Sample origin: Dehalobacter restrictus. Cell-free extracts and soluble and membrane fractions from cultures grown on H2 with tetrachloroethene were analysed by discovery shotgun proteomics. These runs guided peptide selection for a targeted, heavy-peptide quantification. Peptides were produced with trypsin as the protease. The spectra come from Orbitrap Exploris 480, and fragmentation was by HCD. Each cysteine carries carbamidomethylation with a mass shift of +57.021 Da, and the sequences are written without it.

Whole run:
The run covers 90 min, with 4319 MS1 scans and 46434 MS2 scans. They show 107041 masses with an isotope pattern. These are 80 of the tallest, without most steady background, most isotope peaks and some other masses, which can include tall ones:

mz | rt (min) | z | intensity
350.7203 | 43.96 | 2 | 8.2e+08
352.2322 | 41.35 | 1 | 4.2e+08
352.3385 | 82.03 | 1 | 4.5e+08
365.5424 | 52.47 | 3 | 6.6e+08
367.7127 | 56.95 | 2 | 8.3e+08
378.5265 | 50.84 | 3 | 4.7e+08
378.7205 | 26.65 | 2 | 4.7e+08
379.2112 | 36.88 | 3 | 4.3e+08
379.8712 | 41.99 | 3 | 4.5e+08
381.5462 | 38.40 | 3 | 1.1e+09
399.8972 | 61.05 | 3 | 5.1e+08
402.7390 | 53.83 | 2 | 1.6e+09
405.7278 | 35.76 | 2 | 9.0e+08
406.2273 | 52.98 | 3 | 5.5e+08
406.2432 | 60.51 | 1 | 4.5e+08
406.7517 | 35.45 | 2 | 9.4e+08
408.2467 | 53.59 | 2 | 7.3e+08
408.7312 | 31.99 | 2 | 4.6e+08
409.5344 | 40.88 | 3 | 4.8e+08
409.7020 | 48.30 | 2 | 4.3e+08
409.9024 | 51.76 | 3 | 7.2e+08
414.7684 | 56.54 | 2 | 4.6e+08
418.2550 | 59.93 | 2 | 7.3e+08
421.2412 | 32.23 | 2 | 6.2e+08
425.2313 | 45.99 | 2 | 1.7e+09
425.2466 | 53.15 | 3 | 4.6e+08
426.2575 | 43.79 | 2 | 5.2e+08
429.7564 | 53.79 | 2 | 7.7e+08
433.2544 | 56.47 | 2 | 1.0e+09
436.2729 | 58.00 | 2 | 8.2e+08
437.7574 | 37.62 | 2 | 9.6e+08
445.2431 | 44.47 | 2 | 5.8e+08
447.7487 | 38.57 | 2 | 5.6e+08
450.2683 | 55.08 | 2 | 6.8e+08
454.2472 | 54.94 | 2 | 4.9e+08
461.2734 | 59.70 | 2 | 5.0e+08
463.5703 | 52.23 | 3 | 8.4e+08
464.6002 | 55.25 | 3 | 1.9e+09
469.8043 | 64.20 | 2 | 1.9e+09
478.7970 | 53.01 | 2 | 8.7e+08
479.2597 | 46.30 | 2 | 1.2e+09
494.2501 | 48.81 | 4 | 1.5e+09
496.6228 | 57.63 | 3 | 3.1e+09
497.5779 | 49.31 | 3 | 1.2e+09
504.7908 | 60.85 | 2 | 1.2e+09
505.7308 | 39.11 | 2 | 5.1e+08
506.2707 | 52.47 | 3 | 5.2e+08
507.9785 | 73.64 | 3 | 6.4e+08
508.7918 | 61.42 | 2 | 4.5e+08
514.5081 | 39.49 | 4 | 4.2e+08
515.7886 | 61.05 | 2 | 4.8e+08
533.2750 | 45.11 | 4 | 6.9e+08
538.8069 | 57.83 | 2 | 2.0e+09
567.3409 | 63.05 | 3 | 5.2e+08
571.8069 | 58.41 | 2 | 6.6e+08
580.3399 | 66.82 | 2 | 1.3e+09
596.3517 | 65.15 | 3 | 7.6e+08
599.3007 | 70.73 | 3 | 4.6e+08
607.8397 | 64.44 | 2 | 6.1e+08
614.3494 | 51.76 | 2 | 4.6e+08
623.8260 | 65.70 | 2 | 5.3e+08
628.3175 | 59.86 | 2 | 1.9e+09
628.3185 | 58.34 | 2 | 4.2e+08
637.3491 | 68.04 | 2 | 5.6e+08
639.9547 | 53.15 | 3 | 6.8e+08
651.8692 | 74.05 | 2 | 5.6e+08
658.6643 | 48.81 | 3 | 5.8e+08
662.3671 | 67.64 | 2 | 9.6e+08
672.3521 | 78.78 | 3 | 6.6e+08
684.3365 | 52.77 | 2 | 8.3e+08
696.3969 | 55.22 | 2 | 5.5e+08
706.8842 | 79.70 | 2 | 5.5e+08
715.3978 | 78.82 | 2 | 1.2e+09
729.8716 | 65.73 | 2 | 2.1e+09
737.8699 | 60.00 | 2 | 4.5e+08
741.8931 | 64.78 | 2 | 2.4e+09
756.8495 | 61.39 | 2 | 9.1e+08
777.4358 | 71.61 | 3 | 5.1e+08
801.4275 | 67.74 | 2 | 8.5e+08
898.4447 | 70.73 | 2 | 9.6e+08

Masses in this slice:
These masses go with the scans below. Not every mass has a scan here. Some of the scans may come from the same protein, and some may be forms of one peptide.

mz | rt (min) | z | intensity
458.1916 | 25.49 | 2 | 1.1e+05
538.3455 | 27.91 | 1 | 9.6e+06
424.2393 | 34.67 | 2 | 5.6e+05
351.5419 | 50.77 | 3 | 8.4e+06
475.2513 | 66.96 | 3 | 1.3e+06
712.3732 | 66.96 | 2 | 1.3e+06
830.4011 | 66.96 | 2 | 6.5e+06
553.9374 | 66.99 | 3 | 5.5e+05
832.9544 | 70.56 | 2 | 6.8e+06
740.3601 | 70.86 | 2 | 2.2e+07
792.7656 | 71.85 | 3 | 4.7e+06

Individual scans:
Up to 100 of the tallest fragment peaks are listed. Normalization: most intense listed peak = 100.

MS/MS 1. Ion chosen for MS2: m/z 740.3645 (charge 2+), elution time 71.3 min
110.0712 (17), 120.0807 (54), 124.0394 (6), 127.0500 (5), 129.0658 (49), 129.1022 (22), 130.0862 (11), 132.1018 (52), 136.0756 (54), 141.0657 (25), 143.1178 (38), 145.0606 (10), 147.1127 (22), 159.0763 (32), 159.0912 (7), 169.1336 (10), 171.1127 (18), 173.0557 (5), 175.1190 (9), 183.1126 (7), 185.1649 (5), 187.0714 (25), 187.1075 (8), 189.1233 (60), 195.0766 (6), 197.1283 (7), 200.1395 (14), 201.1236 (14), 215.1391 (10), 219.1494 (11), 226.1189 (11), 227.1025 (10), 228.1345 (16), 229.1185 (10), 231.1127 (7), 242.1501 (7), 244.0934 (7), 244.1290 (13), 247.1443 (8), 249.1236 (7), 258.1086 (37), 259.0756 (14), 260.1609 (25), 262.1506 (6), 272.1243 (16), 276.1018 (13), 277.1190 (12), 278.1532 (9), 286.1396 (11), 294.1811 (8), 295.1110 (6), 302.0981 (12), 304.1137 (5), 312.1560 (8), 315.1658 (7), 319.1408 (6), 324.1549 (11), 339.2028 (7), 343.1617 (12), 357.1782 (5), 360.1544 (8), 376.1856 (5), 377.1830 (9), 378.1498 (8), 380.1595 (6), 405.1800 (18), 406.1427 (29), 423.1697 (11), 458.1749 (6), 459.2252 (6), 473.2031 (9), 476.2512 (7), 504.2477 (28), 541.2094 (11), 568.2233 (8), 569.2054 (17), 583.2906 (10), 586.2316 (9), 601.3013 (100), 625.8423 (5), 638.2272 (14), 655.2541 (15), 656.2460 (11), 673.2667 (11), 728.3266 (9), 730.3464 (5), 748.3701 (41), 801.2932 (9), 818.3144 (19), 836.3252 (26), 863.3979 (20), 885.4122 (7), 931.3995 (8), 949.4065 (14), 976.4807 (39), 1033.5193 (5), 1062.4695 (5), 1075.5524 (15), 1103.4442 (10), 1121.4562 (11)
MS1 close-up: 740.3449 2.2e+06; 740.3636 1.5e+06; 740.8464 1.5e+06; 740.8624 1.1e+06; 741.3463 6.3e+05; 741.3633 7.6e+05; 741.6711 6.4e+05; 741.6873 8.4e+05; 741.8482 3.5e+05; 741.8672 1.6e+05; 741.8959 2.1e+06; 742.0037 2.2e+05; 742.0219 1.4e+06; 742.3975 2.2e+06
Peptide: GAEFVLDFPPEMK - firm
Annotation:
ion	m/z
immonium F	120.0807
b2	129.0658
y1-H2O	129.1022
y1-NH3	130.0862
y1	147.1127
b3	258.1086
y2	278.1532
int. PPE	324.1549
int. DFP	360.1544
int. EFV	376.1856
a4	377.1830
b4	405.1800
a5	476.2512
b5	504.2477
y5-H2O	583.2906
y5	601.3013
y6	748.3701
y7	863.3979
b9	976.4807
y9	1075.5524

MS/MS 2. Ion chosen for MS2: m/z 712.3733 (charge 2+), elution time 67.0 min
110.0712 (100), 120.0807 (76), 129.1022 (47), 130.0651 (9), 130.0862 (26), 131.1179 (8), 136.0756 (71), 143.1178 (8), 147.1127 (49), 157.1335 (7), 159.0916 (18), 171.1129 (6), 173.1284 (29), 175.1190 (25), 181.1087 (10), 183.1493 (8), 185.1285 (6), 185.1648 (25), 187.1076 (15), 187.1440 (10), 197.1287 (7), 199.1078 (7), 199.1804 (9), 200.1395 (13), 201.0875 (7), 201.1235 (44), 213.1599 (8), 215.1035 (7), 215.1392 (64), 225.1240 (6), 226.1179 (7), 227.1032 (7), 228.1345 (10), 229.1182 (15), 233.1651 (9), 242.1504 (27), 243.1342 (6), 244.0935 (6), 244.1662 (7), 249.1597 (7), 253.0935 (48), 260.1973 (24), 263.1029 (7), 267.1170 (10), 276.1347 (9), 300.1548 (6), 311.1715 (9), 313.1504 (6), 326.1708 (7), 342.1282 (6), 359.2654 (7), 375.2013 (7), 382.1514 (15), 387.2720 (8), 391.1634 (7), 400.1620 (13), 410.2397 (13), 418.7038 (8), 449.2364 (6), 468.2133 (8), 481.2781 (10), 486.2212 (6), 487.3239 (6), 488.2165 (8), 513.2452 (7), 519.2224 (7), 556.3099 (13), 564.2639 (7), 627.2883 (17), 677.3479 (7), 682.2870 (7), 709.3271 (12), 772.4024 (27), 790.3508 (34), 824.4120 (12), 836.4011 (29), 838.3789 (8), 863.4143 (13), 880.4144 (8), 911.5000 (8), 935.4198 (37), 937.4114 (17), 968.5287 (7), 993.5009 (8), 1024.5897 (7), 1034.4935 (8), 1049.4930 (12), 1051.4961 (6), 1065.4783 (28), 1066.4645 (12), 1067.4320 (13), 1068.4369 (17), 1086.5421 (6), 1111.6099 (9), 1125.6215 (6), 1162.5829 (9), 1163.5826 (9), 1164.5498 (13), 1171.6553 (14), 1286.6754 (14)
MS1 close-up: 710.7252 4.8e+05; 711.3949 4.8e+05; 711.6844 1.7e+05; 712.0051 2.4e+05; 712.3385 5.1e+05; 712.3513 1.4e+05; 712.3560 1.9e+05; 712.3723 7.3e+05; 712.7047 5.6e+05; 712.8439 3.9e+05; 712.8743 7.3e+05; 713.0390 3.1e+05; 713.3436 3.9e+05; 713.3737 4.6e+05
Peptide: HDFLNYFQVIK - firm
Annotation:
ion	m/z
immonium H	110.0712
immonium F	120.0807
y1-H2O	129.1022
y1-NH3	130.0862
immonium Y	136.0756
y1	147.1127
b2	253.0935
y2	260.1973
y3	359.2654
int. FLN	375.2013
b3-H2O	382.1514
b3	400.1620
y4	487.3239
b4	513.2452
b5	627.2883
b6	790.3508
y7	911.5000
y8	1024.5897
b8	1065.4783
b9	1164.5498
y9	1171.6553
y10	1286.6754

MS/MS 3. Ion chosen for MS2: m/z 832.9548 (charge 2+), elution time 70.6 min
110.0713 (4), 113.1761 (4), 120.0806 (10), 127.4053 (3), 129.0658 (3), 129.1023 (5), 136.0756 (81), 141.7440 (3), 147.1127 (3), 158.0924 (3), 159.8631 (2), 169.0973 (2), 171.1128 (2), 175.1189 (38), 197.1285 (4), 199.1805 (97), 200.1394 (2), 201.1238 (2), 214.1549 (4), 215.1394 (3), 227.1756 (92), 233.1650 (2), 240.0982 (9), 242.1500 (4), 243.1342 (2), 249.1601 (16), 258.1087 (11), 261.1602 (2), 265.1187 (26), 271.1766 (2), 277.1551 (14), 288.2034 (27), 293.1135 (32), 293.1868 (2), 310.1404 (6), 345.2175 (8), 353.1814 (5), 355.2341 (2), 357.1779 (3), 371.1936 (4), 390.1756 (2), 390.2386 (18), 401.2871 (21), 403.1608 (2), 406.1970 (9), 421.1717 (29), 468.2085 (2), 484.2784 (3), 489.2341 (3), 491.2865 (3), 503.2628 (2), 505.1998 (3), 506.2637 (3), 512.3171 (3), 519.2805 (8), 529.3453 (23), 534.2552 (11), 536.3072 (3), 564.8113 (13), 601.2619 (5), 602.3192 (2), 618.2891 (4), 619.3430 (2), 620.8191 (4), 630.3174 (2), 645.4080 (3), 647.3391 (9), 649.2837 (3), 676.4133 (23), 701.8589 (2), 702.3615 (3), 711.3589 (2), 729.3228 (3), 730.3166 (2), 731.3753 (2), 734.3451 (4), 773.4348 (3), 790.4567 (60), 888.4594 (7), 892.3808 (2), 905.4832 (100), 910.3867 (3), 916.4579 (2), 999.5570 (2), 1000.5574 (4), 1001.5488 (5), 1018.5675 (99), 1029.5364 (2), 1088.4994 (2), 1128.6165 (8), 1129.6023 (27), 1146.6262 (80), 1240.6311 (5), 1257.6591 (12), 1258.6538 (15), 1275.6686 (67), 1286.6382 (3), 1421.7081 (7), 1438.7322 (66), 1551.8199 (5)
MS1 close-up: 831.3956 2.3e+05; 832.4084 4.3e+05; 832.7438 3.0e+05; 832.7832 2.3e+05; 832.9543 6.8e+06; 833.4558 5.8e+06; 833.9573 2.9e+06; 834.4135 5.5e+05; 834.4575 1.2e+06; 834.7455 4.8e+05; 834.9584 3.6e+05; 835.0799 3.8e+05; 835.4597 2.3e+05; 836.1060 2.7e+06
Peptide: ILYEQLDNFQILR - firm
Annotation:
ion	m/z
immonium F	120.0806
immonium Y	136.0756
y1-NH3	158.0924
y1	175.1189
a2	199.1805
int. QL-CO	214.1549
b2	227.1756
int. EQ-H2O	240.0982
int. QL	242.1500
int. LY-CO	249.1601
int. EQ	258.1087
int. YE-CO	265.1187
y2-NH3	271.1766
int. LY	277.1551
y2	288.2034
int. YE	293.1135
int. EQL-H2O	353.1814
int. QIL	355.2341
int. QLD	357.1779
int. EQL	371.1936
int. NFQ	390.1756
b3	390.2386
y3	401.2871
int. YEQ-H2O	403.1608
int. LYE	406.1970
int. YEQ	421.1717
a4	491.2865
int. NFQI	503.2628
y4-NH3	512.3171
b4	519.2805
y4	529.3453
int. LYEQ	534.2552
y9-H2O 2+	564.8113
a5	619.3430
b5-NH3	630.3174
b5	647.3391
y5	676.4133
y11-NH3 2+	711.3589
y6-NH3	773.4348
y6	790.4567
y7-NH3	888.4594
y7	905.4832
y8-H2O	1000.5574
y8-NH3	1001.5488
y8	1018.5675
y9-H2O	1128.6165
y9-NH3	1129.6023
y9	1146.6262
y10-H2O	1257.6591
y10-H2O M+1	1258.6538
y10	1275.6686
y11-NH3	1421.7081
y11	1438.7322
y12	1551.8199

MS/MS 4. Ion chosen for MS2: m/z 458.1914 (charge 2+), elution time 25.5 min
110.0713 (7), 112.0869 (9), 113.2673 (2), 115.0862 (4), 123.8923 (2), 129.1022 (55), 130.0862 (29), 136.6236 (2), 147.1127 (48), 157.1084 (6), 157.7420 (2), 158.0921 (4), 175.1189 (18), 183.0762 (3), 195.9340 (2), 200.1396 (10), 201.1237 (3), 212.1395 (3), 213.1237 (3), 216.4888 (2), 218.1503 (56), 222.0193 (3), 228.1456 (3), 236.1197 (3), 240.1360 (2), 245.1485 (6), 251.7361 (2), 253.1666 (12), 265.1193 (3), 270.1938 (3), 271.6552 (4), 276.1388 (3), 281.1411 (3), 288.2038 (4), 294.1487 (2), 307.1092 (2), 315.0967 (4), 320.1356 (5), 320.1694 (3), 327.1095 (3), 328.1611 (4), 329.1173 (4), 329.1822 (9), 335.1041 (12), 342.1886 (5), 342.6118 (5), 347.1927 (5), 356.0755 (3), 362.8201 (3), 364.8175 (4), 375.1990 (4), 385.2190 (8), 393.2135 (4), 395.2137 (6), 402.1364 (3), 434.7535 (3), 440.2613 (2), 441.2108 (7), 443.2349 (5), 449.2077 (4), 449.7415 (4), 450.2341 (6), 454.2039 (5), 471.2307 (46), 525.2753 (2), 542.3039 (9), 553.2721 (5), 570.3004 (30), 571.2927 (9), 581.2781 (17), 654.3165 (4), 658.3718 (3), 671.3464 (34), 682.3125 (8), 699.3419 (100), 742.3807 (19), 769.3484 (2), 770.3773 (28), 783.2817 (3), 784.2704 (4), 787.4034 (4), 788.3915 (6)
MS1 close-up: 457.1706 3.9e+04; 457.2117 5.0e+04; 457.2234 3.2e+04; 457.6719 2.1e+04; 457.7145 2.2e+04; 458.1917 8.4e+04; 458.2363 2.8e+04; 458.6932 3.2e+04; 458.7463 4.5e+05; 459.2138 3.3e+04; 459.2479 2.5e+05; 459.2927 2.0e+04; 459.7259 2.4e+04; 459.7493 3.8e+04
Peptide: no reliable match

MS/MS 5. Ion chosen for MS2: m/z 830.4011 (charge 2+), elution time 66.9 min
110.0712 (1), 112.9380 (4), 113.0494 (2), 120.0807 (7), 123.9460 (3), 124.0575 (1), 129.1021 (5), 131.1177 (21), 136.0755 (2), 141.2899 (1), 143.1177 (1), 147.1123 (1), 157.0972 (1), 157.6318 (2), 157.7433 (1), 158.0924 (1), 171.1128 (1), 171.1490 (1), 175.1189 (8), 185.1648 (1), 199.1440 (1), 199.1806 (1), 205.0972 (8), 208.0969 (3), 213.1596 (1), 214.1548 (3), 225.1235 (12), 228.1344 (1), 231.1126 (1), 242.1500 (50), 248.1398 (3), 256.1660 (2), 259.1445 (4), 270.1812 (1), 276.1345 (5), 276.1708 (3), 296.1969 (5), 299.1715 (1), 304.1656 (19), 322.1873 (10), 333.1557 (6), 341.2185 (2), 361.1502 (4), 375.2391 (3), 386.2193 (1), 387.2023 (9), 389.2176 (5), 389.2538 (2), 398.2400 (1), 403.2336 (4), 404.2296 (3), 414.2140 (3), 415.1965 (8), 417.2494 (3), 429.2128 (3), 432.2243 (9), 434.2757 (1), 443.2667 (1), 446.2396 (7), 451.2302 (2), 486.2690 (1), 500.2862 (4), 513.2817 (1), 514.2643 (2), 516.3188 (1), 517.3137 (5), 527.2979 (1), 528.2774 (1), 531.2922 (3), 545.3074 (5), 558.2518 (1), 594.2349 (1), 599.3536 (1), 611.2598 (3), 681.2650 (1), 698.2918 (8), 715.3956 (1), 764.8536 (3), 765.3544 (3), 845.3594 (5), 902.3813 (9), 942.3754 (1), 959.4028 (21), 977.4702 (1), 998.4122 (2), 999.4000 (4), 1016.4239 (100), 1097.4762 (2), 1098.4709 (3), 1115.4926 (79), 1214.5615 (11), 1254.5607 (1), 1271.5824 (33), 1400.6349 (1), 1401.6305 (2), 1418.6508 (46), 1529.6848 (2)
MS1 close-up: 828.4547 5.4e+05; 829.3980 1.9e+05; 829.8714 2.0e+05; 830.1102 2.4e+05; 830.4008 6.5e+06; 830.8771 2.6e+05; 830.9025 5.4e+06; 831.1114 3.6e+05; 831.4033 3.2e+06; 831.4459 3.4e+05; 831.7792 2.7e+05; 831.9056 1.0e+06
Peptide: IQFGVVGGGFSCEFR - firm
Annotation:
ion	m/z
immonium F	120.0807
int. GV-CO	129.1021
int. GV	157.0972
y1-NH3	158.0924
int. VV-CO	171.1490
y1	175.1189
int. VV	199.1440
int. FG	205.0972
a2	214.1548
b2-NH3	225.1235
b2	242.1500
int. QF-CO	248.1398
int. GVV	256.1660
int. QF	276.1345
int. FGV	304.1656
y2	322.1873
int. QFG	333.1557
b3	389.2176
int. FGVV	403.2336
b4-NH3	429.2128
int. QFGV	432.2243
b4	446.2396
y3	451.2302
a5	517.3137
b5-H2O	527.2979
b5-NH3	528.2774
b5	545.3074
y10 2+	558.2518
y4-NH3	594.2349
y4	611.2598
y5-NH3	681.2650
y5	698.2918
y14-H2O 2+	764.8536
y14-H2O 2+ M+1	765.3544
y6	845.3594
y7	902.3813
y8-NH3	942.3754
y8	959.4028
y9-H2O	998.4122
y9-NH3	999.4000
y9	1016.4239
y10-H2O	1097.4762
y10-NH3	1098.4709
y10	1115.4926
y11	1214.5615
y12-NH3	1254.5607
y12	1271.5824
y13-H2O	1400.6349
y13-NH3	1401.6305
y13	1418.6508
y14-NH3	1529.6848

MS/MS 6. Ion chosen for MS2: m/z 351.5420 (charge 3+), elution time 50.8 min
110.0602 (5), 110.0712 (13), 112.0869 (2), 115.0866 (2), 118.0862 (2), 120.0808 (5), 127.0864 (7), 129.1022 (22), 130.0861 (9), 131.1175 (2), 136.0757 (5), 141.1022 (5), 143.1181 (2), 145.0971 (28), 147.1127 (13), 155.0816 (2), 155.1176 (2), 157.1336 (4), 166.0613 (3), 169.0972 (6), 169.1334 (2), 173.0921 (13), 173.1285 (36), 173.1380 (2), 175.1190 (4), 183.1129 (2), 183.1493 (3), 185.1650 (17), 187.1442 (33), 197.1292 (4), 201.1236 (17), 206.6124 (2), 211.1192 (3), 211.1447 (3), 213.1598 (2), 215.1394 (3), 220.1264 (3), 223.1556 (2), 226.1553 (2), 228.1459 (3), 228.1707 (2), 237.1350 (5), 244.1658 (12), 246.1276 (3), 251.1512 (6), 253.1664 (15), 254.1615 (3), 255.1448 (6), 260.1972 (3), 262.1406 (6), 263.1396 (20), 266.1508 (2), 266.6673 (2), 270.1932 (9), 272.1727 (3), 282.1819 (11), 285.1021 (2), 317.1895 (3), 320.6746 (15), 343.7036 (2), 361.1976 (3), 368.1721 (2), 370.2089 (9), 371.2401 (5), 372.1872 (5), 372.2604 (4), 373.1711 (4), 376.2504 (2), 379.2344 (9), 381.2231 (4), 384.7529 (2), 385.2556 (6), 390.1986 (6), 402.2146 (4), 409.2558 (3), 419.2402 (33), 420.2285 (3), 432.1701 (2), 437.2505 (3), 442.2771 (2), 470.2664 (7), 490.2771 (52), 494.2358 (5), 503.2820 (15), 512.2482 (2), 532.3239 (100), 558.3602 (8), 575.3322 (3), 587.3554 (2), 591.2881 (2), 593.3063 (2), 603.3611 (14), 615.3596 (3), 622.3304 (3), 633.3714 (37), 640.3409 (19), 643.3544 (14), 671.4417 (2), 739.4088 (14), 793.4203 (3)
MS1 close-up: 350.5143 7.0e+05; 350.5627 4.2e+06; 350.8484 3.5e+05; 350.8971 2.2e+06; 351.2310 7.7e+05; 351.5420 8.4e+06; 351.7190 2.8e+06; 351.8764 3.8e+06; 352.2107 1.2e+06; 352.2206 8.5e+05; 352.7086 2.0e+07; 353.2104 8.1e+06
Peptide: LSLVHLQDK - firm
Annotation:
ion	m/z
immonium H	110.0712
y1-H2O	129.1022
y1-NH3	130.0861
y1	147.1127
a2	173.1285
b2-H2O	183.1129
b2	201.1236
y2	262.1406
b5-H2O 2+	266.6673
y5 2+	320.6746
y6 2+	370.2089
y3-H2O	372.1872
y3-NH3	373.1711
y3	390.1986
int. SLVH	437.2505
y8 2+	470.2664
int. HLQD	494.2358
y4	503.2820
b5-H2O	532.3239
y5-H2O	622.3304
y5	640.3409
y6	739.4088

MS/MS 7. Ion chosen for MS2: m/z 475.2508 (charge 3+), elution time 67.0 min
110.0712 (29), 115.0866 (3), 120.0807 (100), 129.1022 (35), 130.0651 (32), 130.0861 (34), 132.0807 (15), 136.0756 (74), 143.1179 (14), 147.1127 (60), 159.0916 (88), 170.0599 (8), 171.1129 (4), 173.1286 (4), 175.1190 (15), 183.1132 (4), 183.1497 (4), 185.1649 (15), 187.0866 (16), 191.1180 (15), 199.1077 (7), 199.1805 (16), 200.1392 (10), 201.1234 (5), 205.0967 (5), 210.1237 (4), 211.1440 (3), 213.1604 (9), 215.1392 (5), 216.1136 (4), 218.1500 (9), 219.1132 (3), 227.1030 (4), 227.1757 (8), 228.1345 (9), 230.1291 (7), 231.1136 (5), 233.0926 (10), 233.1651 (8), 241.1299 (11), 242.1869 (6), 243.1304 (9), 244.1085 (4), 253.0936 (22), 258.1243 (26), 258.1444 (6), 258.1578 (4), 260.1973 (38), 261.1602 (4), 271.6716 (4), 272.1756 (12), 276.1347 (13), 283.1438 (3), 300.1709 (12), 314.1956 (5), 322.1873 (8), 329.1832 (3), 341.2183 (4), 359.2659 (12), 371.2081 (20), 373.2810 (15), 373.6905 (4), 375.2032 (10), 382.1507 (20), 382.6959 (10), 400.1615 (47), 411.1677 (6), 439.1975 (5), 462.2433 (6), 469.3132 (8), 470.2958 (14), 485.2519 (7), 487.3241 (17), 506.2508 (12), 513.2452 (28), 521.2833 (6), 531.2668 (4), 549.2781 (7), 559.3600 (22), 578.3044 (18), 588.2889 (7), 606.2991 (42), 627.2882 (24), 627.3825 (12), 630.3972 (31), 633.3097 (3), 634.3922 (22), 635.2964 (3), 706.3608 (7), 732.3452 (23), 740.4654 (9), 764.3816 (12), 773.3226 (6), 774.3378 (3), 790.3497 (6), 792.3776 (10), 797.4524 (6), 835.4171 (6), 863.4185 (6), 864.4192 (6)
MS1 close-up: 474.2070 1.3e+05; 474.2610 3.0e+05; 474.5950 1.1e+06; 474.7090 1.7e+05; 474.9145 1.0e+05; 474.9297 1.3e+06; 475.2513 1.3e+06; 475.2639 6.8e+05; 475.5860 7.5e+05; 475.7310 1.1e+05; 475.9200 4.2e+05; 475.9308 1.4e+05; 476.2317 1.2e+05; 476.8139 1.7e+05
Same neutral mass as scan 2, at another charge and at about the same time. Recurring here: that scan's b3, b4, b5, b6, y1, y2, y3 and y4.
Peptide: HDFLNYFQVIK - firm
Annotation:
ion	m/z
immonium H	110.0712
immonium F	120.0807
y1-H2O	129.1022
y1-NH3	130.0861
immonium Y	136.0756
y1	147.1127
y2-H2O	242.1869
b2	253.0936
y2	260.1973
int. QVI	341.2183
y3	359.2659
int. FLN	375.2032
b3-H2O	382.1507
b3	400.1615
int. YFQ	439.1975
y4-H2O	469.3132
y4-NH3	470.2958
a4	485.2519
y4	487.3241
b4	513.2452
b5	627.2882
y5	634.3922
b6-NH3	773.3226
b6	790.3497
y6	797.4524

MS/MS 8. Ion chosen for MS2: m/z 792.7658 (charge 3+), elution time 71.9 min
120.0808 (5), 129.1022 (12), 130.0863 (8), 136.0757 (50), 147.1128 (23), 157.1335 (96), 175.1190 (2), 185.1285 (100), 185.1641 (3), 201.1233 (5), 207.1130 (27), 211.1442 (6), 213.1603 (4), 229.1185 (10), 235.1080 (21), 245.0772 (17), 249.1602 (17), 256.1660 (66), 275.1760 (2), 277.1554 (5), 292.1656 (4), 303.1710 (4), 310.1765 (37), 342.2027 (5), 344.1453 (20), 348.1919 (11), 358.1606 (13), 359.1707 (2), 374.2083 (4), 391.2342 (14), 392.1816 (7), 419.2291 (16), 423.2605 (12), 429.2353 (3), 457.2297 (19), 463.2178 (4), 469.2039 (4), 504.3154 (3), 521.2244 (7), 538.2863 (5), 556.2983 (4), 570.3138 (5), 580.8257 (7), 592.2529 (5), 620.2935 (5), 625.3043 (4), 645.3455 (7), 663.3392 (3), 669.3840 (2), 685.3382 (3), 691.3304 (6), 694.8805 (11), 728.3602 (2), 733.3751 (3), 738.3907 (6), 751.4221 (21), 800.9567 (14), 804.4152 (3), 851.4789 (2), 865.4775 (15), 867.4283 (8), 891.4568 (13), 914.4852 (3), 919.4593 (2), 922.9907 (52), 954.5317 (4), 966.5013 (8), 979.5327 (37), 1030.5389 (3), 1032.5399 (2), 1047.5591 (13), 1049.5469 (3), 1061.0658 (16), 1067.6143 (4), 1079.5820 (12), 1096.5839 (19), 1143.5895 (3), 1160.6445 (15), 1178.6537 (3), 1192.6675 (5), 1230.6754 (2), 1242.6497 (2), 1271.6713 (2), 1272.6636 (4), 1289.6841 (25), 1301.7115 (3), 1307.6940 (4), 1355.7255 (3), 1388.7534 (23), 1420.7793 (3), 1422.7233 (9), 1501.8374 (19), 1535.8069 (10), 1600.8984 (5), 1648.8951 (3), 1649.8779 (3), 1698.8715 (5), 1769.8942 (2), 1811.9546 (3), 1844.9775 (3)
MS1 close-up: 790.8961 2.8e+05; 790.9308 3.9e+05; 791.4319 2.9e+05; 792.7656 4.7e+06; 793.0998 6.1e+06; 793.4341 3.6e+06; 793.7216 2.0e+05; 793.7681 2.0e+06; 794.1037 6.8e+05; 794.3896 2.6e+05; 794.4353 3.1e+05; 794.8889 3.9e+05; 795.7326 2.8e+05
Peptide: ALAYIDEVLVEIRPQQDIYK - firm
Annotation:
ion	m/z
y1-H2O	129.1022
y1-NH3	130.0863
immonium Y	136.0757
y1	147.1128
a2	157.1335
b2	185.1285
int. VL-CO	185.1641
int. ID-CO	201.1233
int. AY-CO	207.1130
int. VL	213.1603
int. ID	229.1185
int. AY	235.1080
int. DE	245.0772
int. YI-CO	249.1602
b3	256.1660
int. YI	277.1554
y2-H2O	292.1656
y2	310.1765
int. EVL	342.2027
int. DEV	344.1453
int. LAY	348.1919
int. IDE	358.1606
a4	391.2342
int. YID	392.1816
b4	419.2291
y3	423.2605
int. IDEV	457.2297
int. AYID	463.2178
int. PQQD	469.2039
int. YIDE	521.2244
y4	538.2863
y9 2+	580.8257
y10 2+	645.3455
y11 2+	694.8805
y12 2+	751.4221
y13 2+	800.9567
y14 2+	865.4775
y7	891.4568
y15-NH3 2+	914.4852
y15 2+	922.9907
y16 2+	979.5327
y8-NH3	1030.5389
y8	1047.5591
y17 2+	1061.0658
y18 2+	1096.5839
y9	1160.6445
y10-H2O	1271.6713
y10-NH3	1272.6636
y10	1289.6841
y11	1388.7534
y12	1501.8374
y13	1600.8984
y15	1844.9775

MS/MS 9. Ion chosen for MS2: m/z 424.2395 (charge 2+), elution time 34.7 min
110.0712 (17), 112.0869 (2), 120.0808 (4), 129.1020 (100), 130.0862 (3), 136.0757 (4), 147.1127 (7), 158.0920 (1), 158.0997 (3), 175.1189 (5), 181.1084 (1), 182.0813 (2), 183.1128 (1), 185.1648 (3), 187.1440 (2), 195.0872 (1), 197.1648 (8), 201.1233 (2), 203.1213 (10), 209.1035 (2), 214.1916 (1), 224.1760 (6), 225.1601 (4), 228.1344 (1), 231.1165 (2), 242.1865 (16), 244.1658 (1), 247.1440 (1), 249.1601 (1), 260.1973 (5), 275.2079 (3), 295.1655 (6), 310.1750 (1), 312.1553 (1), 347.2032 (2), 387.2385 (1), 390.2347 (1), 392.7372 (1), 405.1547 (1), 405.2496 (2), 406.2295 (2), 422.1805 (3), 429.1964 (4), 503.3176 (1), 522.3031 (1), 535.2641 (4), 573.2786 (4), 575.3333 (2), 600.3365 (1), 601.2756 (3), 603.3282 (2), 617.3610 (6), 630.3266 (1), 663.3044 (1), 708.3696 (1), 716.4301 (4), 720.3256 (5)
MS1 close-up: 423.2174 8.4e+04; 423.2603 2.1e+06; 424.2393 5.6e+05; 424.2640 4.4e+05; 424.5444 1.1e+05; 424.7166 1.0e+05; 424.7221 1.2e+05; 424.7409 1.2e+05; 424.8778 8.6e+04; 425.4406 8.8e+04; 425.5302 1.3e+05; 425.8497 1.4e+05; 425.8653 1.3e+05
Peptide: MVNLDKK - good
Annotation:
ion	m/z
y1-H2O	129.1020
y1-NH3	130.0862
y1	147.1127
a2	203.1213
b2	231.1165
y2	275.2079
y3	390.2347
y4	503.3176
y5-NH3	600.3365
y5	617.3610
y6	716.4301

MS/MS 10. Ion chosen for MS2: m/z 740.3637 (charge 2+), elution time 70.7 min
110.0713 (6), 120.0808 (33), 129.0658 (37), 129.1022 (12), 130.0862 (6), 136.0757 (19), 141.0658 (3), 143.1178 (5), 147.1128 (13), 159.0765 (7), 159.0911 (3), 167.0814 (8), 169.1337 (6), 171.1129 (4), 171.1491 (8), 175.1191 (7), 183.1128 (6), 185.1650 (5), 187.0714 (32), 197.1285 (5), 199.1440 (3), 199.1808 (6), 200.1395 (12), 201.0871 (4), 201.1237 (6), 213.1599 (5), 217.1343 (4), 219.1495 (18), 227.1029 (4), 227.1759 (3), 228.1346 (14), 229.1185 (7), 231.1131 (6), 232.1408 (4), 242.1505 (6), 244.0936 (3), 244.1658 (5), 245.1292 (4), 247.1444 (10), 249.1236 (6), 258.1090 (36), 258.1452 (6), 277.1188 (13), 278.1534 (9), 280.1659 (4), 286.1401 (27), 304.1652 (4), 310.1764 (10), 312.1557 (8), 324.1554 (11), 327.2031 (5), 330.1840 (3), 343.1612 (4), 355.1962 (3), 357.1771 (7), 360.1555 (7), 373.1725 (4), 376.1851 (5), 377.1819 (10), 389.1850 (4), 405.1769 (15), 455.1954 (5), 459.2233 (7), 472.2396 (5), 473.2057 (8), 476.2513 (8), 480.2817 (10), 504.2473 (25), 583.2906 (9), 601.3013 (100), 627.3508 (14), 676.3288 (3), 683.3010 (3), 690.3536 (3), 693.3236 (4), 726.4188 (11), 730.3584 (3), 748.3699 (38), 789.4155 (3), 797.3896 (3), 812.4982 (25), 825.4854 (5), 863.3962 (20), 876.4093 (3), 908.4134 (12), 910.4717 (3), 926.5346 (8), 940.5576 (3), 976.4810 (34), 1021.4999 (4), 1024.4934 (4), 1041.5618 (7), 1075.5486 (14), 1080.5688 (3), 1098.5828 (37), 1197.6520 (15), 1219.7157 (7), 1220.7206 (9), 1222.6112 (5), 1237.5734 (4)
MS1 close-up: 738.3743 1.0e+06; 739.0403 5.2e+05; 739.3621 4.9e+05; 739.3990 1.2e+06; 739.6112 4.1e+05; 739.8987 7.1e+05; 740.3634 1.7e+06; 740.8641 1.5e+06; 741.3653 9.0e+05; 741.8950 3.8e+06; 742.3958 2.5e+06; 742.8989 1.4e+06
Same precursor as scan 1. Shared peaks include that scan's b5, b9, y1, y2, y5, y6, y7 and y9.
Peptide: GAEFVLDFPPEMK - firm
Annotation:
ion	m/z
immonium F	120.0808
b2	129.0658
y1-H2O	129.1022
y1-NH3	130.0862
y1	147.1128
b3	258.1090
y2	278.1534
int. PPE	324.1554
int. DFP	360.1555
int. EFV	376.1851
a4	377.1819
y3-H2O	389.1850
b4	405.1769
int. PPEM	455.1954
a5	476.2513
b5	504.2473
y5-H2O	583.2906
y5	601.3013
y11 2+	676.3288
y6-H2O	730.3584
y6	748.3699
y7	863.3962
b9	976.4810
y9	1075.5486
y10	1222.6112

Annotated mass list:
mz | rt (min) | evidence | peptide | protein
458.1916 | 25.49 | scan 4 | unknown | -
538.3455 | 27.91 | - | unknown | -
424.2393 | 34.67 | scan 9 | MVNLDKK | Histidine kinase (A0A857DGQ3)
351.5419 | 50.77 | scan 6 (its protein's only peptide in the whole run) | LSLVHLQDK | Radical SAM protein (A0A857DF09) (rests on one peptide)
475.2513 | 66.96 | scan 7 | HDFLNYFQVIK | Histidine kinase (A0A857DGQ3)
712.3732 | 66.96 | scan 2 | HDFLNYFQVIK | Histidine kinase (A0A857DGQ3)
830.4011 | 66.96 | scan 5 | IQFGVVGGGFSCEFR | Histidine kinase (A0A857DGQ3)
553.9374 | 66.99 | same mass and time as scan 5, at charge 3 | IQFGVVGGGFSCEFR | Histidine kinase (A0A857DGQ3)
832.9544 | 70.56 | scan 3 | ILYEQLDNFQILR | Histidine kinase (A0A857DGQ3)
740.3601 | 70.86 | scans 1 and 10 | GAEFVLDFPPEMK | Histidine kinase (A0A857DGQ3)
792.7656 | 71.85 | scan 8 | ALAYIDEVLVEIRPQQDIYK | Histidine kinase (A0A857DGQ3)

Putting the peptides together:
- Scans 1, 2, 3, 5, 7, 8, 9 and 10: 6 peptides of Histidine kinase (GQ588_03100, A0A857DGQ3). These scans cover residues 1-31, 42-61, 82-94 and 136-150 of its 170 residues.